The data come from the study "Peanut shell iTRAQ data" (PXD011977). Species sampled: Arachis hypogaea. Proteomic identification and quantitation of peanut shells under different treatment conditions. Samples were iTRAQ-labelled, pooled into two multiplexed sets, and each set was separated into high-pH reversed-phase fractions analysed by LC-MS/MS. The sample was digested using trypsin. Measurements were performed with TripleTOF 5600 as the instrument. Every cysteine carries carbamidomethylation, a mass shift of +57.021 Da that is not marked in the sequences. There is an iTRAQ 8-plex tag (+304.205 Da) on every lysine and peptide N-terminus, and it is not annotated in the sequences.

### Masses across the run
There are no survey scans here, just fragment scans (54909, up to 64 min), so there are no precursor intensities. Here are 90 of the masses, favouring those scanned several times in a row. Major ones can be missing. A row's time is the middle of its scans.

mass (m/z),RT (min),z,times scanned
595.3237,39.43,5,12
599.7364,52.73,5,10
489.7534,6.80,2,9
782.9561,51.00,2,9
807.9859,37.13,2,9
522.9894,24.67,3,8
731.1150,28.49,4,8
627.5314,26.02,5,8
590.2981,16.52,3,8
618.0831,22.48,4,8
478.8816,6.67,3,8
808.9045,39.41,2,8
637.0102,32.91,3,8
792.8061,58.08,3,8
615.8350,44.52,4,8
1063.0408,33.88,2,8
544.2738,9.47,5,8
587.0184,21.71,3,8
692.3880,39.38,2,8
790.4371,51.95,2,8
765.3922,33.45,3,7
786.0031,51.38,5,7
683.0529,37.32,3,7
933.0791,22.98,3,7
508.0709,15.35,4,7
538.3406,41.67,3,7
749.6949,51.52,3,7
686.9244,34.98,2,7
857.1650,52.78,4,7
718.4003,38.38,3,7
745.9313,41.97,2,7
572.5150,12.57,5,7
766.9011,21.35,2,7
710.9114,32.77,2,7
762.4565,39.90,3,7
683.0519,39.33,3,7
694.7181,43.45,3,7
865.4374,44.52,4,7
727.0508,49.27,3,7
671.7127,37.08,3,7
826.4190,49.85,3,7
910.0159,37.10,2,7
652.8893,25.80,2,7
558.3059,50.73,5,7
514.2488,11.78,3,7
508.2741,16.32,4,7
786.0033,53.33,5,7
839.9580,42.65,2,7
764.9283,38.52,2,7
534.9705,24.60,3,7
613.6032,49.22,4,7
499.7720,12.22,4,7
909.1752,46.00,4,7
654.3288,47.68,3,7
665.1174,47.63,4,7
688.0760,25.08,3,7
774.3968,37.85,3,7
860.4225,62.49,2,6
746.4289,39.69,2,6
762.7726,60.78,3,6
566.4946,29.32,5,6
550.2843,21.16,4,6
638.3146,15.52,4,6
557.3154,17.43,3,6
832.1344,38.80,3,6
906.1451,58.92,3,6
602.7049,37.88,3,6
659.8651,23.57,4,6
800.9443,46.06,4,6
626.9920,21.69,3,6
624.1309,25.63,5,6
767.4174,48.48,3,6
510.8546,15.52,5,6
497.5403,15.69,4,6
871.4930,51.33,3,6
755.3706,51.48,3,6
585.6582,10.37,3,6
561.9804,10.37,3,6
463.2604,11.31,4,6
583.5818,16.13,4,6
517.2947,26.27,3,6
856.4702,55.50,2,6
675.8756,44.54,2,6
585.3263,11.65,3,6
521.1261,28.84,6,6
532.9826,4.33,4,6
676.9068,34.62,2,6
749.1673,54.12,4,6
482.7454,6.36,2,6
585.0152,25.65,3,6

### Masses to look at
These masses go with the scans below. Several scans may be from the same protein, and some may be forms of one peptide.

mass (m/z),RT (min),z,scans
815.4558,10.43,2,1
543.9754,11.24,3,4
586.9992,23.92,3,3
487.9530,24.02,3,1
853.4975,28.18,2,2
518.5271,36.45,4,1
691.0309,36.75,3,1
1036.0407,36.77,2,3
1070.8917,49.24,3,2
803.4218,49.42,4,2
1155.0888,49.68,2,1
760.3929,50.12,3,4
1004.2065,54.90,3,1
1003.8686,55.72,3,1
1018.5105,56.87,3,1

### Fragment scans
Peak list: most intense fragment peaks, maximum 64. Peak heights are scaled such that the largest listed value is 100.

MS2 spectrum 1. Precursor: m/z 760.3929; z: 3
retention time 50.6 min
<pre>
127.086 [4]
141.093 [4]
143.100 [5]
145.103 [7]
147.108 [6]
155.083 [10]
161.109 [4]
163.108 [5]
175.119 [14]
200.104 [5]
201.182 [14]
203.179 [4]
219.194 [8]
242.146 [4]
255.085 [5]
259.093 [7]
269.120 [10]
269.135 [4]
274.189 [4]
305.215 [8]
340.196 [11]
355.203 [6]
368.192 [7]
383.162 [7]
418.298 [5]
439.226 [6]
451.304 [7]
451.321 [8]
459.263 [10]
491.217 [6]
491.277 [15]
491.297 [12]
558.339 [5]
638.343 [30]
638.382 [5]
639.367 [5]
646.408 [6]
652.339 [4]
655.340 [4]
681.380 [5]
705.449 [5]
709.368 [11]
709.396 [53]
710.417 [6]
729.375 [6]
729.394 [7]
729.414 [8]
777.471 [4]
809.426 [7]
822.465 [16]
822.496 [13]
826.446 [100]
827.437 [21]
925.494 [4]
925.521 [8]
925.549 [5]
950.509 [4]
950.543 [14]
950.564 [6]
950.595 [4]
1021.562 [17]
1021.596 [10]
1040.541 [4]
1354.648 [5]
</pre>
Putative peptide: WFALQAMSDVPGNVANVR, high, 99%
Protein: Puromycin-sensitive aminopeptidase (Ahy_A03g012627, A0A445DU18)
Labelled peaks:
127.09 int. PG-CO
155.08 int. PG
175.12 y(1)
200.10 int. QA
274.19 y(2)
305.22 tag ion
368.19 int. VPGN
459.26 y(4)
491.30 b(1)
558.34 y(5)
655.34 y(6)-NH3
709.40 b(3)
729.38 y(14)++
729.39 y(7)
809.43 y(8)-NH3
822.50 b(4)
826.45 y(8)
925.52 y(9)
950.54 b(5)
1021.56 b(6)
1040.54 y(10)

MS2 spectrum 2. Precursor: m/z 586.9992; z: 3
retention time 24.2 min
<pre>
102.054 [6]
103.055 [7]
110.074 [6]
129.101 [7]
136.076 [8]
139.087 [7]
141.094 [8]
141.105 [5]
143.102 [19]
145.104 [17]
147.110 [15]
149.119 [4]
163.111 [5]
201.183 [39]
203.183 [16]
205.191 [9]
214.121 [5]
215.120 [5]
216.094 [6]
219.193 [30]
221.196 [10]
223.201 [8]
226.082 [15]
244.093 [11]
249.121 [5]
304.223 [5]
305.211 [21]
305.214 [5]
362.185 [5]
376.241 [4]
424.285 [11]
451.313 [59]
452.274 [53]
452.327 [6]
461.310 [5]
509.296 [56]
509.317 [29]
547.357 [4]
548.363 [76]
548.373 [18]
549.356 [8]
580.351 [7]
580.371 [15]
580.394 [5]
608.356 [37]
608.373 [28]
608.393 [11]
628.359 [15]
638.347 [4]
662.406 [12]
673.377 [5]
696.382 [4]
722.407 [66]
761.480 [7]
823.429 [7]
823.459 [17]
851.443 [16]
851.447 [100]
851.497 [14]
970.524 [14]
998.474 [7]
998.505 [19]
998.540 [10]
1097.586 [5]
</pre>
Putative peptide: FGVNEFVNPK, high, 99%
Protein: Alcohol dehydrogenase 1 (Ahy_A08g038116, A0A445BSX5)
Labelled peaks:
102.05 E immonium
305.21 tag ion
424.29 a(1)
451.31 y(1)
452.27 b(1)
509.30 b(2)
548.37 y(2)
580.37 a(3)
608.37 b(3)
662.41 y(3)
722.41 b(4)
761.48 y(4)
823.46 a(5)
851.45 b(5)
970.52 a(6)
998.51 b(6)
1097.59 b(7)

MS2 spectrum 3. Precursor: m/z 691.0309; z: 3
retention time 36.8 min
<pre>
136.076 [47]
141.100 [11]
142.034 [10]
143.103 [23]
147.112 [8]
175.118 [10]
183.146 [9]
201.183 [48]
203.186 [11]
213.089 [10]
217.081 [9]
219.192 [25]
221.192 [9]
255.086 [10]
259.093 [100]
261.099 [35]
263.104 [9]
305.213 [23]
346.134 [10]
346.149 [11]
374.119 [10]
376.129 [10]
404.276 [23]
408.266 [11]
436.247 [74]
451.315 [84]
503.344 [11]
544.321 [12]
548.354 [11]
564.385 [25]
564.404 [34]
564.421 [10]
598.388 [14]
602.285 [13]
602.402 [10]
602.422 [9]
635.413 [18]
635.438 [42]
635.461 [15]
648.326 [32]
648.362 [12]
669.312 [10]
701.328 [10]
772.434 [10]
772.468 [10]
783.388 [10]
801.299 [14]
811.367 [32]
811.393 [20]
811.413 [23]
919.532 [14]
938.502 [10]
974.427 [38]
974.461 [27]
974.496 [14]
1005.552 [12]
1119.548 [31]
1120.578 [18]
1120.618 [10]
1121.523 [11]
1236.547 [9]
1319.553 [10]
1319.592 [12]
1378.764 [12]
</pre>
Putative peptide: MPDYYFDTVALK, high, 99%
Protein: a variant or close relative of Puromycin-sensitive aminopeptidase (Ahy_A03g012627, A0A445DU18)
Labelled peaks:
136.08 Y immonium
305.21 tag ion
436.25 b(1)
451.32 y(1)
564.40 y(2)
635.44 y(3)
648.33 b(3)
811.39 b(4)
974.46 b(5)
1121.52 b(6)
1236.55 b(7)
1319.59 b(8)-H2O

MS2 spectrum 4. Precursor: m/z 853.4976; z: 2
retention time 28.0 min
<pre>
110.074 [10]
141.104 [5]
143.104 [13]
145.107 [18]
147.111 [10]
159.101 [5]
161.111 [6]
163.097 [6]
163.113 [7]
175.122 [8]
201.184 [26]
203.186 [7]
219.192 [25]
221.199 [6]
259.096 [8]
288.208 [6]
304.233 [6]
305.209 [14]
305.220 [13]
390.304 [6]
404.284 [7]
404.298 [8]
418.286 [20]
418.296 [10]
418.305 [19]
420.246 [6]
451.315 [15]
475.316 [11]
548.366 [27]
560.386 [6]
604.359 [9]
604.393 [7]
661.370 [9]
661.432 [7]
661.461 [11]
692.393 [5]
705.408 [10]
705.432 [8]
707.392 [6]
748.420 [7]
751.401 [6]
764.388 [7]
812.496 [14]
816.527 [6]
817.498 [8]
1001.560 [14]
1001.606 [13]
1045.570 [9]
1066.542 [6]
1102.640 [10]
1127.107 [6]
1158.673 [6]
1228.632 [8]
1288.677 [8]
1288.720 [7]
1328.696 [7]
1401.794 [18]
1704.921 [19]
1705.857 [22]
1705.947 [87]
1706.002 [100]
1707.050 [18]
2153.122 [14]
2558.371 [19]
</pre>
Putative peptide: IWTPAGDLPK, fairly high, 90%
Protein: Puromycin-sensitive aminopeptidase (Ahy_A03g012627, A0A445DU18)
Labelled peaks:
390.30 a(1)
418.30 b(1)
451.32 y(1)
548.37 y(2)
661.46 y(3)
705.43 b(3)
1001.61 y(7)
1045.57 b(7)
1102.64 y(8)
1288.72 y(9)
1706.00 parent

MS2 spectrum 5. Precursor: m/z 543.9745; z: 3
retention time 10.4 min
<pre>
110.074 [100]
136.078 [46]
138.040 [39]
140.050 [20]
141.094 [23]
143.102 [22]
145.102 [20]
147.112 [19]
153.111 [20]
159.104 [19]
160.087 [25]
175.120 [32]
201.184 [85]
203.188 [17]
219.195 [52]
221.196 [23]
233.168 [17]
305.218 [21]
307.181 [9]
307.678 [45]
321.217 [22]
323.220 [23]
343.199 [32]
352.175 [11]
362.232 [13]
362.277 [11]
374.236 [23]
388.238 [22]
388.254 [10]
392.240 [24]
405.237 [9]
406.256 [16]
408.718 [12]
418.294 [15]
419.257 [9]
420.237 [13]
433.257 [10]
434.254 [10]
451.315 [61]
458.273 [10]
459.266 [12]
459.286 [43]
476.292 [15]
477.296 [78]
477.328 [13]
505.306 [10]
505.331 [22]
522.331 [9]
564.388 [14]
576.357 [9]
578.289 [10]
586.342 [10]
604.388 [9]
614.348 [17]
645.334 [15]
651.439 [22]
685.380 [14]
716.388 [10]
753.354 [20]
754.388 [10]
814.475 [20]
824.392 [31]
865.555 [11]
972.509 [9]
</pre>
Putative peptide: TAHAMYSLK, high, 99%
Protein: Puromycin-sensitive aminopeptidase (Ahy_A03g012627, A0A445DU18)
Labelled peaks:
110.07 H immonium
136.08 Y immonium
307.68 b(3)++
343.20 b(4)++
406.26 b(1)
408.72 b(5)++
451.32 y(1)
459.29 b(2)-H2O
477.30 b(2)
564.39 y(2)
614.35 b(3)
651.44 y(3)
685.38 b(4)

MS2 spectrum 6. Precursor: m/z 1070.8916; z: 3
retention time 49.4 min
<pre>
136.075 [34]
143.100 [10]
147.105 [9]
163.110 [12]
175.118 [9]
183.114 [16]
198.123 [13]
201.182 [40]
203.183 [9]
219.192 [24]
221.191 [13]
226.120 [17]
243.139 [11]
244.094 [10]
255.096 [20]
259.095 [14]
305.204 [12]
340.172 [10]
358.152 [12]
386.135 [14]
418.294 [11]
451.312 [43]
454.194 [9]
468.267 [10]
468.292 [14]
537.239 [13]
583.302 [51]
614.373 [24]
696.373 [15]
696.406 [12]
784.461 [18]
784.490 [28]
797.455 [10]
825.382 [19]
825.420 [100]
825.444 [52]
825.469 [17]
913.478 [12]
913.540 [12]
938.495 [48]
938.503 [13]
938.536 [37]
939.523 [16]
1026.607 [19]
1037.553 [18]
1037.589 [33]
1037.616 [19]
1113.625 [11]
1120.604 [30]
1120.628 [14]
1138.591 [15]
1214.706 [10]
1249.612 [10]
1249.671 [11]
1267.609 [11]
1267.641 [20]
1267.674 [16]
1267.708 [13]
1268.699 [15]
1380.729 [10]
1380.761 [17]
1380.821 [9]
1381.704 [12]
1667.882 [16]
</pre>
Putative peptide: YDLEIVTEIYPQNNTSLEGLYK, high, 99%
Protein: Puromycin-sensitive aminopeptidase (Ahy_A03g012627, A0A445DU18)
Labelled peaks:
136.08 Y immonium
198.12 int. PQ-CO
226.12 int. PQ
451.31 y(1)
583.30 b(2)
614.37 y(2)
784.49 y(4)
825.42 b(4)
825.44 y(12)-H2O++
913.54 y(5)
938.50 b(5)
1026.61 y(6)
1037.59 b(6)
1113.63 y(7)
1120.63 b(7)-H2O
1214.71 y(8)
1249.67 b(8)-H2O
1267.67 b(8)
1380.76 b(9)
1667.88 y(12)

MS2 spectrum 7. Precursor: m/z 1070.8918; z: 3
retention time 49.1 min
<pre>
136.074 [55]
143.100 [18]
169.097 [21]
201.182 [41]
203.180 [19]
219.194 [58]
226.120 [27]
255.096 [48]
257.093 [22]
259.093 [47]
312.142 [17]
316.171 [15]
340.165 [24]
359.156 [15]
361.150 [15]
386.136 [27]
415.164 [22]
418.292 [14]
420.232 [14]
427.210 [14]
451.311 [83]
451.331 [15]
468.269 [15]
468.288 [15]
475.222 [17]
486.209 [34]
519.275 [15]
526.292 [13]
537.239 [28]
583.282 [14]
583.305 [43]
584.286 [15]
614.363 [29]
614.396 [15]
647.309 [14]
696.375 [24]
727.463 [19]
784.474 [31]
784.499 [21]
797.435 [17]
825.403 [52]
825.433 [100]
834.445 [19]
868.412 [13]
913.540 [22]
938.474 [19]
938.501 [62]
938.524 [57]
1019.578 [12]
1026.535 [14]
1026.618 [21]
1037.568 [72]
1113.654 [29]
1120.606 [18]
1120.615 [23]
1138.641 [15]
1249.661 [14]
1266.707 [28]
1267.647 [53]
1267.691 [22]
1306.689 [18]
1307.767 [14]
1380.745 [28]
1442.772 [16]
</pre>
Same precursor as scan 6 and at about the same time. Recurring here: scan 6's b(5), b(6), b(8), b(9), y(1), y(4), y(5) and y(6).
Putative peptide: YDLEIVTEIYPQNNTSLEGLYK, high, 99%
Protein: Puromycin-sensitive aminopeptidase (Ahy_A03g012627, A0A445DU18)
Labelled peaks:
136.07 Y immonium
226.12 int. PQ
340.17 int. PQN
451.31 y(1)
468.27 b(1)
583.31 b(2)
696.38 b(3)
727.46 y(3)
784.50 y(4)
797.44 a(4)
825.43 b(4)
834.45 y(12)++
913.54 y(5)
938.52 b(5)
1019.58 b(6)-H2O
1026.62 y(6)
1037.57 b(6)
1113.65 y(7)
1120.62 b(7)-H2O
1138.64 b(7)
1249.66 b(8)-H2O
1267.69 b(8)
1380.75 b(9)
1442.77 y(10)

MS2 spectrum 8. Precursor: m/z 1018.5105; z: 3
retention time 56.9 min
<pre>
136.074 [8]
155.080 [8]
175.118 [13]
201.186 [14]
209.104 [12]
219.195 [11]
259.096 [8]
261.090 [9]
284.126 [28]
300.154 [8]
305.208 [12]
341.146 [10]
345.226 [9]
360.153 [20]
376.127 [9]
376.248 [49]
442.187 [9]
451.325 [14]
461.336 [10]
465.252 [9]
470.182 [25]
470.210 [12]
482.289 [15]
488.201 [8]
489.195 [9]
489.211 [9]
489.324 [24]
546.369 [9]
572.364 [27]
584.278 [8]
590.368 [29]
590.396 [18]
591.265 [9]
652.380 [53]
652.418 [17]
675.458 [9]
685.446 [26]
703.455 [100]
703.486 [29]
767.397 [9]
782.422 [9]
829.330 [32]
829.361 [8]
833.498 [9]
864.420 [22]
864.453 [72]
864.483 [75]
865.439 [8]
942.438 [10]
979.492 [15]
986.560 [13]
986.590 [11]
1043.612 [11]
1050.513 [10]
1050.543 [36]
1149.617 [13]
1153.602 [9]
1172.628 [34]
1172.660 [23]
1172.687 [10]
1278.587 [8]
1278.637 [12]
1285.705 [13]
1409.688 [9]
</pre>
Putative peptide: AITLPGEGEIMDLMEVADPDAVHAVR, high, 99%
Protein: Puromycin-sensitive aminopeptidase (Ahy_A03g012627, A0A445DU18)
Labelled peaks:
155.08 int. PG
175.12 y(1)
209.10 int. HA
261.09 int. ME
284.13 int. PGE
300.15 int. GEI
341.15 int. PGEG
345.23 y(3)
376.25 b(1)
461.34 a(2)
465.25 y(4)-NH3
482.29 y(4)
489.32 b(2)
572.36 b(3)-H2O
652.38 y(6)
685.45 b(4)-H2O
703.46 b(4)
864.48 y(8)
979.49 y(9)
986.59 b(7)
1043.61 b(8)
1050.54 y(10)
1149.62 y(11)
1172.66 b(9)
1278.64 y(12)
1285.71 b(10)
1409.69 y(13)

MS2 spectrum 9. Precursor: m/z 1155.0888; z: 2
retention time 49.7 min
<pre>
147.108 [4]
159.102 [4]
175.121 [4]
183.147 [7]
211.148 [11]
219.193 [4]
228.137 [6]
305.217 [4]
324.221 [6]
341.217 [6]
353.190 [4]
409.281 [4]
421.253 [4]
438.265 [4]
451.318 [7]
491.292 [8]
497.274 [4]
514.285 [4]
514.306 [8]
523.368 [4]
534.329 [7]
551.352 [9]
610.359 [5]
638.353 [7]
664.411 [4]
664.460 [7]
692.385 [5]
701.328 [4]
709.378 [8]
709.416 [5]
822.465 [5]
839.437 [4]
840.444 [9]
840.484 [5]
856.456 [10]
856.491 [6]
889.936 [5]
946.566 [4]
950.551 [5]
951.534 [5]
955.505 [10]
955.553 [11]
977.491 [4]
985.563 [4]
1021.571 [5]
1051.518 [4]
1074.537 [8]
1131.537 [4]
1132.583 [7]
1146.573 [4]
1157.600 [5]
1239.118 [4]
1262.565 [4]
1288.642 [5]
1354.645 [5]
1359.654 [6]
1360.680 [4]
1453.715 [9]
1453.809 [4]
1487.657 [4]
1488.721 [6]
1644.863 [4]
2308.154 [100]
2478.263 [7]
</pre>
Putative peptide: WFALQAMSDVPSNVANVR, fairly high, 90%
Protein: a variant or close relative of Puromycin-sensitive aminopeptidase (Ahy_A03g012627, A0A445DU18)
Labelled peaks:
175.12 y(1)
491.29 b(1)
610.36 a(2)
638.35 b(2)
839.44 y(8)-NH3
856.46 y(8)
950.55 b(5)
1021.57 b(6)
1146.57 parent-NH3++
1157.60 y(11)
1288.64 y(12)
1359.65 y(13)

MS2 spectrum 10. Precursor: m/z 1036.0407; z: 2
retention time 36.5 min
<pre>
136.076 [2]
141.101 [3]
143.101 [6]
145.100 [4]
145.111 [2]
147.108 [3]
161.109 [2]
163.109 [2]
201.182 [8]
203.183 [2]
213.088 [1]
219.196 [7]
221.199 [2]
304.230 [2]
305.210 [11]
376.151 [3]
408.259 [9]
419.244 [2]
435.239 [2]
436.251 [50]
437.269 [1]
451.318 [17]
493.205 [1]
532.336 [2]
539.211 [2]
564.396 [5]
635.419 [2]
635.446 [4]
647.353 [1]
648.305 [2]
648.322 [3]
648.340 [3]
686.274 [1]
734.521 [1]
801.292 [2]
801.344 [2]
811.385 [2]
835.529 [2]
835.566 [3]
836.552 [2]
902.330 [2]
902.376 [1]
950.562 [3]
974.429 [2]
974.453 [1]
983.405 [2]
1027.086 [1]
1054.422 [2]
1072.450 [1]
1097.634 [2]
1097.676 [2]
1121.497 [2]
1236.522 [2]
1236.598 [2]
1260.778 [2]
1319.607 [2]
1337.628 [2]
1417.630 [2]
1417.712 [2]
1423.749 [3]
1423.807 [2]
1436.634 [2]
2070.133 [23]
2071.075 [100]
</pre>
The same neutral mass as scan 3, at another charge and at about the same time. Recurring here: that scan's b(1), b(3), b(4), b(5), y(1), y(2) and y(3).
Putative peptide: MPDYYFDTVALK, high, 99%
Protein: a variant or close relative of Puromycin-sensitive aminopeptidase (Ahy_A03g012627, A0A445DU18)
Labelled peaks:
136.08 Y immonium
376.15 int. PDY
408.26 a(1)
436.25 b(1)
451.32 y(1)
539.21 int. PDYY
564.40 y(2)
635.45 y(3)
648.34 b(3)
734.52 y(4)
811.39 b(4)
835.57 y(5)
974.45 b(5)
1097.63 y(7)
1319.61 b(8)-H2O
1337.63 b(8)

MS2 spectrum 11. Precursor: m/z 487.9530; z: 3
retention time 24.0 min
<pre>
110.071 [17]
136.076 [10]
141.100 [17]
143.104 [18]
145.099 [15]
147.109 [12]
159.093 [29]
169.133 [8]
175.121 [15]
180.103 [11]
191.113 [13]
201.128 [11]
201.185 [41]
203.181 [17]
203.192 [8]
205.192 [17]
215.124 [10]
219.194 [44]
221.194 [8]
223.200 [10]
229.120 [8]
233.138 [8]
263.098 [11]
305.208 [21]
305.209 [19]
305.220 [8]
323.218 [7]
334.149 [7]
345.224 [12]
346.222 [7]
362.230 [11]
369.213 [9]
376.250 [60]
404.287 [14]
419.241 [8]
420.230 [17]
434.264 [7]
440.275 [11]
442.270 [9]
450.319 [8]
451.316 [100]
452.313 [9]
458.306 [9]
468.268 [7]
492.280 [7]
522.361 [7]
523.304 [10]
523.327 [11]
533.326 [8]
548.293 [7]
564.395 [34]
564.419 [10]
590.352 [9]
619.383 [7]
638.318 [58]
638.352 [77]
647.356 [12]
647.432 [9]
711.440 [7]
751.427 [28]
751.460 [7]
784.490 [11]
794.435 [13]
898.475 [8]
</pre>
Putative peptide: AFDLM(+15.99)LK, high, 99%
Protein: Alcohol dehydrogenase 1 (Ahy_A08g038116, A0A445BSX5)
Labelled peaks:
376.25 b(1)
451.32 y(1)
523.33 b(2)
564.40 y(2)
638.35 b(3)
711.44 y(3)
751.43 b(4)
898.48 b(5)

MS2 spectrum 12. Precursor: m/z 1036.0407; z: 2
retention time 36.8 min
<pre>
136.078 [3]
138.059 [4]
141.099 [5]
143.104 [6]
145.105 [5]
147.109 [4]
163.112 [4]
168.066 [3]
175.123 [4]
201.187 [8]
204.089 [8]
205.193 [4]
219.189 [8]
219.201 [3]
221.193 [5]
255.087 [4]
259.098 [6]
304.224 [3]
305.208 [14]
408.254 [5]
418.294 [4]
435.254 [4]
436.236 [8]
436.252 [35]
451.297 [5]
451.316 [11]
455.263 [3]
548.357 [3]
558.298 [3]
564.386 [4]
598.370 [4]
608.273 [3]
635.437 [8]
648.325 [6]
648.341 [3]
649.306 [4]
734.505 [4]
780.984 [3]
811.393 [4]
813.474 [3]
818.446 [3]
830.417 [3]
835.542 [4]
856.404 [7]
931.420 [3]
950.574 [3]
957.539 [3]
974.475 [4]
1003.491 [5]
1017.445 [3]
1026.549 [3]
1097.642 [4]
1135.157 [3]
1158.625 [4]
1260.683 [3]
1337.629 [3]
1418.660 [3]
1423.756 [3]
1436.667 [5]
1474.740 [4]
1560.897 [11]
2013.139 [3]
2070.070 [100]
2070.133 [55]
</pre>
Same precursor as scan 10 and at about the same time. Shared peaks include that scan's b(3), b(4), b(5), b(8), y(1), y(3), y(4) and y(7).
Putative peptide: MPDYYFDTVALK, high, 99%
Protein: a variant or close relative of Puromycin-sensitive aminopeptidase (Ahy_A03g012627, A0A445DU18)
Labelled peaks:
136.08 Y immonium
408.25 a(1)
436.25 b(1)
451.32 y(1)
635.44 y(3)
648.34 b(3)
734.51 y(4)
811.39 b(4)
818.45 y(11)++
835.54 y(5)
950.57 y(6)
974.48 b(5)
1097.64 y(7)
1337.63 b(8)
1418.66 b(9)-H2O
1423.76 y(9)
1436.67 b(9)

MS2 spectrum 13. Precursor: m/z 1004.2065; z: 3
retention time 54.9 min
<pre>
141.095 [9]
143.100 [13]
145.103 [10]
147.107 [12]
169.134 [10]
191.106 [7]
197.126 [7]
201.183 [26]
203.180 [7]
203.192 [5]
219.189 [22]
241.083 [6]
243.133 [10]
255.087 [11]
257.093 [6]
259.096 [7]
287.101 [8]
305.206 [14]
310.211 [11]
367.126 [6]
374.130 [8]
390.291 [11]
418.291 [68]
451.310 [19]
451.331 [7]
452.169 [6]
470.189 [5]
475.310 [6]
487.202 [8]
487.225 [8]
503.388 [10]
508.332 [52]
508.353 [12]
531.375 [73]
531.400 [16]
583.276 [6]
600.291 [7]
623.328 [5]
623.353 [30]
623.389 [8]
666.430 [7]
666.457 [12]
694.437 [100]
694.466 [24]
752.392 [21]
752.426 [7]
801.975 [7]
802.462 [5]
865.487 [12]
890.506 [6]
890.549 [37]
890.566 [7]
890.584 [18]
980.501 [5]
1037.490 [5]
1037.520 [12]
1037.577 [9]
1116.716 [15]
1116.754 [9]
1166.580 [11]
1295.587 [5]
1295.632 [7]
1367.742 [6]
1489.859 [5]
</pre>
Putative peptide: LLYPVLLSN(+0.98)GNLLEEGDLEN(+0.98)GK, medium, 80%; else LLYPVLLSNGN(+0.98)LLEEGDLEN(+0.98)GK, very low, 15%
Protein: a variant or close relative of Puromycin-sensitive aminopeptidase (Ahy_A03g012627, A0A445DU18)
Labelled peaks (best match):
169.13 int. PV-CO
197.13 int. PV
243.13 int. LE
310.21 int. PVL
390.29 a(1)
418.29 b(1)
451.31 y(1)
503.39 a(2)
508.33 y(2)
531.38 b(2)
623.35 y(3)
666.46 a(3)
694.44 b(3)
752.39 y(11)-H2O++
865.49 y(5)
890.57 b(5)
980.50 y(6)
1037.52 y(7)
1116.72 b(7)
1166.58 y(8)
1295.63 y(9)
1489.86 b(11)

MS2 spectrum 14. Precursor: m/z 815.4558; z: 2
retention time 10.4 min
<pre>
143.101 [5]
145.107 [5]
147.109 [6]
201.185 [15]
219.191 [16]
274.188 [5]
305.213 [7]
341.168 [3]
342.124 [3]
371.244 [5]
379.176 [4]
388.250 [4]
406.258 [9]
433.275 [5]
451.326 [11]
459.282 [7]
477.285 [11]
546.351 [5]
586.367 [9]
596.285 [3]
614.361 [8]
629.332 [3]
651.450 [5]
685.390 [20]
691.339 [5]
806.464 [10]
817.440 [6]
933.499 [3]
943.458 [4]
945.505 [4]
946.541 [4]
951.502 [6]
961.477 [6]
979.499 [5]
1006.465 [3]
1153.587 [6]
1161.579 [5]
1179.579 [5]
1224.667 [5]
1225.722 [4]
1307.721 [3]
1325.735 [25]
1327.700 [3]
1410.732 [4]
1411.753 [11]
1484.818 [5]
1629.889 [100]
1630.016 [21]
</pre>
Same neutral mass as scan 5, in a different charge state and at about the same time. The peaks in common include that scan's b(1), b(3), b(4) and y(1).
Putative peptide: TAHAMYSLK, fairly high, 95%
Protein: Puromycin-sensitive aminopeptidase (Ahy_A03g012627, A0A445DU18)
Labelled peaks:
305.21 tag ion
406.26 b(1)
451.33 y(1)
459.28 b(2)-H2O
586.37 a(3)
614.36 b(3)
685.39 b(4)
806.46 parent-H2O++
951.50 a(6)
961.48 b(6)-H2O
979.50 b(6)
1224.67 y(8)

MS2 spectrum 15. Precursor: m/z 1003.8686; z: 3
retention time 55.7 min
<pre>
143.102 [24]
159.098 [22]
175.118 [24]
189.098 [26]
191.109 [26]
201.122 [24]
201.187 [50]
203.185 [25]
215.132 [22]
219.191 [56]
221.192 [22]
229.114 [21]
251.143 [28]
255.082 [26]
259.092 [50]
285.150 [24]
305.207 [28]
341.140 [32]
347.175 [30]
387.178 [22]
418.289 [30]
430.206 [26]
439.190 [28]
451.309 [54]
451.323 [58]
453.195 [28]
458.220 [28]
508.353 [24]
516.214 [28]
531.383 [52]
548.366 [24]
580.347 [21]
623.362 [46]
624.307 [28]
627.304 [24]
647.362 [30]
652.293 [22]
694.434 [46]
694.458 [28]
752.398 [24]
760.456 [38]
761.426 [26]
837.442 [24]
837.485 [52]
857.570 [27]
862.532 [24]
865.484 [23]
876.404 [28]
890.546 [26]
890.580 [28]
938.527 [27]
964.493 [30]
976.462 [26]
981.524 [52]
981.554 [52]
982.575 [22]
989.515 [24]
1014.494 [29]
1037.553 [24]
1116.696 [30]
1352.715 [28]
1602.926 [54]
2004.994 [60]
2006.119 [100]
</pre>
Putative peptide: LLYPVLLSNGNLLEEGDLEN(+0.98)GK, low, 60%
Protein: a variant or close relative of Puromycin-sensitive aminopeptidase (Ahy_A03g012627, A0A445DU18), if the peptide is right
Labelled peaks:
305.21 tag ion
418.29 b(1)
451.32 y(1)
531.38 b(2)
623.36 y(3)
694.43 b(3)
752.40 y(4)
865.48 y(5)
890.58 b(5)
1037.55 y(7)

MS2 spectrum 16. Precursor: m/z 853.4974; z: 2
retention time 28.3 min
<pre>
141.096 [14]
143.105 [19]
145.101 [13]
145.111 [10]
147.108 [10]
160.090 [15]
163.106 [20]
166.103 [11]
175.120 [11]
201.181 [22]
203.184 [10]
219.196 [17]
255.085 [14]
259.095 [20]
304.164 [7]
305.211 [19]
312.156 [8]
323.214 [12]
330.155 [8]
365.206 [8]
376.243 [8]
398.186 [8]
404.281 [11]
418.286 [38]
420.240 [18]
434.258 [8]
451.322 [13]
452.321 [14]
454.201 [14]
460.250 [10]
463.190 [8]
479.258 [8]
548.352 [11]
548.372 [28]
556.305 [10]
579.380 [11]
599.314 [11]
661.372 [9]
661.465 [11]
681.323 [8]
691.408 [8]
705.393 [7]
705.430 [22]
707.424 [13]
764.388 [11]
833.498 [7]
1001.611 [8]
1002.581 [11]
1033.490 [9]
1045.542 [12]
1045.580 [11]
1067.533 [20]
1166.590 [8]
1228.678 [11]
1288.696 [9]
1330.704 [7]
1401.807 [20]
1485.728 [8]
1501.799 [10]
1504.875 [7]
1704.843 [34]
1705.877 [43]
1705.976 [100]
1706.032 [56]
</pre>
Same precursor as scan 4 and at about the same time. The peaks in common include scan 4's b(3), b(7), y(1), y(2), y(3), y(7) and y(9).
Putative peptide: IWTPAGDLPK, fairly high, 90%
Protein: Puromycin-sensitive aminopeptidase (Ahy_A03g012627, A0A445DU18)
Labelled peaks:
451.32 y(1)
548.37 y(2)
661.47 y(3)
705.43 b(3)
833.50 y(5)
1001.61 y(7)
1045.58 b(7)
1288.70 y(9)
1706.03 parent

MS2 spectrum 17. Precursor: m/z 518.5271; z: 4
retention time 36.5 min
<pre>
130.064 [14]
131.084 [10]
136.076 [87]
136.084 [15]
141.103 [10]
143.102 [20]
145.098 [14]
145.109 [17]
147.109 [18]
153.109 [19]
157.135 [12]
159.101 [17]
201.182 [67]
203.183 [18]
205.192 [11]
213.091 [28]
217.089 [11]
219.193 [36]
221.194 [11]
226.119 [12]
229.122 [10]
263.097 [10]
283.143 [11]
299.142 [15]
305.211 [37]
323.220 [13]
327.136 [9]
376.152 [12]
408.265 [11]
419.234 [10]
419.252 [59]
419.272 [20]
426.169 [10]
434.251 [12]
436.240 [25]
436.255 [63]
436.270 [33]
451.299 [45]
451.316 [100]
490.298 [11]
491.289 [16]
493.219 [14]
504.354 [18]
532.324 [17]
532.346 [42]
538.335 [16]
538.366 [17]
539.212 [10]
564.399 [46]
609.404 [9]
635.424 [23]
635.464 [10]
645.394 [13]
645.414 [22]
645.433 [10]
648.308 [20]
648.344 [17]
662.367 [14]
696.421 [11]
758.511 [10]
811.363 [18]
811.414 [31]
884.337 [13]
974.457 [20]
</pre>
The same neutral mass as scan 3, in a different charge state and at about the same time. Shared peaks include scan 3's b(1), b(5), y(1) and y(2).
Putative peptide: MPDYYFDTVALK, fairly high, 90%
Protein: a variant or close relative of Puromycin-sensitive aminopeptidase (Ahy_A03g012627, A0A445DU18)
Labelled peaks:
136.08 Y immonium
305.21 tag ion
376.15 int. PDY
408.27 a(1)
436.26 b(1)
451.32 y(1)
539.21 int. PDYY
564.40 y(2)
648.34 b(3)
974.46 b(5)

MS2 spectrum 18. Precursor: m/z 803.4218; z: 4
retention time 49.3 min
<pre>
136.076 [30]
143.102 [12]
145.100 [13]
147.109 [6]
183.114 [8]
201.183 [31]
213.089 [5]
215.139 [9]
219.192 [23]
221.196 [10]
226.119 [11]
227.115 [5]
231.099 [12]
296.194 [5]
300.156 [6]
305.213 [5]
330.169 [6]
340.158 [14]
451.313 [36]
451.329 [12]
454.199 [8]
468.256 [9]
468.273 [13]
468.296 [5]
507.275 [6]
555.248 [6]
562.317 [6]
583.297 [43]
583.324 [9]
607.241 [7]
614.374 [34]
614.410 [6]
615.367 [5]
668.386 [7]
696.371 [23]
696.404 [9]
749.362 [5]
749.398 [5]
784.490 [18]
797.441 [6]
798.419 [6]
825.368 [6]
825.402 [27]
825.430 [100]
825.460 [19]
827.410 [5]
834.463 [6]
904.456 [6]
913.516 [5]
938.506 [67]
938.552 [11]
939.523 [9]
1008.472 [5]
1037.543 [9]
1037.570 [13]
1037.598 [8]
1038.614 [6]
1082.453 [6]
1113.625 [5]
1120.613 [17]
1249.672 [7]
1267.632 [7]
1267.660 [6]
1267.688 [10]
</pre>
Same neutral mass as scan 7, in a different charge state and at about the same time. Recurring here: scan 7's b(1), b(2), b(3), b(4), b(5), b(6), y(1) and y(4).
Putative peptide: YDLEIVTEIYPQNNTSLEGLYK, high, 99%
Protein: Puromycin-sensitive aminopeptidase (Ahy_A03g012627, A0A445DU18)
Labelled peaks:
136.08 Y immonium
340.16 int. PQN
451.31 y(1)
454.20 int. PQNN
468.27 b(1)
555.25 int. PQNNT
583.30 b(2)
614.37 y(2)
668.39 a(3)
696.37 b(3)
784.49 y(4)
825.43 b(4)
913.52 y(5)
938.51 b(5)
1037.57 b(6)
1113.63 y(7)
1120.61 b(7)-H2O
1249.67 b(8)-H2O
1267.66 b(8)

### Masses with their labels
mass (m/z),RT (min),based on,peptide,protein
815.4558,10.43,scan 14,TAHAMYSLK,Puromycin-sensitive aminopeptidase (A0A445DU18)
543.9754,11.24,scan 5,TAHAMYSLK,Puromycin-sensitive aminopeptidase (A0A445DU18)
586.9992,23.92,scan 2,FGVNEFVNPK,Alcohol dehydrogenase 1 (A0A445BSX5)
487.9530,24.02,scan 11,AFDLM(+15.99)LK,Alcohol dehydrogenase 1 (A0A445BSX5)
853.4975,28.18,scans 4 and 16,IWTPAGDLPK,Puromycin-sensitive aminopeptidase (A0A445DU18)
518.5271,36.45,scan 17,MPDYYFDTVALK,a variant or close relative of Puromycin-sensitive aminopeptidase (A0A445DU18)
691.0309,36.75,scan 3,MPDYYFDTVALK,a variant or close relative of Puromycin-sensitive aminopeptidase (A0A445DU18)
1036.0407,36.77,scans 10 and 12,MPDYYFDTVALK,a variant or close relative of Puromycin-sensitive aminopeptidase (A0A445DU18)
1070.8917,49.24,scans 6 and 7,YDLEIVTEIYPQNNTSLEGLYK,Puromycin-sensitive aminopeptidase (A0A445DU18)
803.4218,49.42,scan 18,YDLEIVTEIYPQNNTSLEGLYK,Puromycin-sensitive aminopeptidase (A0A445DU18)
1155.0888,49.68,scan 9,WFALQAMSDVPSNVANVR,a variant or close relative of Puromycin-sensitive aminopeptidase (A0A445DU18)
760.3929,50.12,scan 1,WFALQAMSDVPGNVANVR,Puromycin-sensitive aminopeptidase (A0A445DU18)
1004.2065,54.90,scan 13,LLYPVLLSN(+0.98)GNLLEEGDLEN(+0.98)GK (site uncertain),a variant or close relative of Puromycin-sensitive aminopeptidase (A0A445DU18)
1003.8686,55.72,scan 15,LLYPVLLSNGNLLEEGDLEN(+0.98)GK (uncertain),"a variant or close relative of Puromycin-sensitive aminopeptidase (A0A445DU18), if the peptide is right"
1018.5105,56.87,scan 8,AITLPGEGEIMDLMEVADPDAVHAVR,Puromycin-sensitive aminopeptidase (A0A445DU18)

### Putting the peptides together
- Scans 1, 3, 4, 5, 6, 7, 8, 9, 10, 12, 13, 14, 16, 17 and 18: 8 peptides of Puromycin-sensitive aminopeptidase (Ahy_A03g012627, A0A445DU18) or of its close relatives. Scan 15 may belong here too.
- Scans 2 and 11: 2 peptides of Alcohol dehydrogenase 1 (Ahy_A08g038116, A0A445BSX5). These scans cover residues 239-248 and 362-368 of its 985 residues.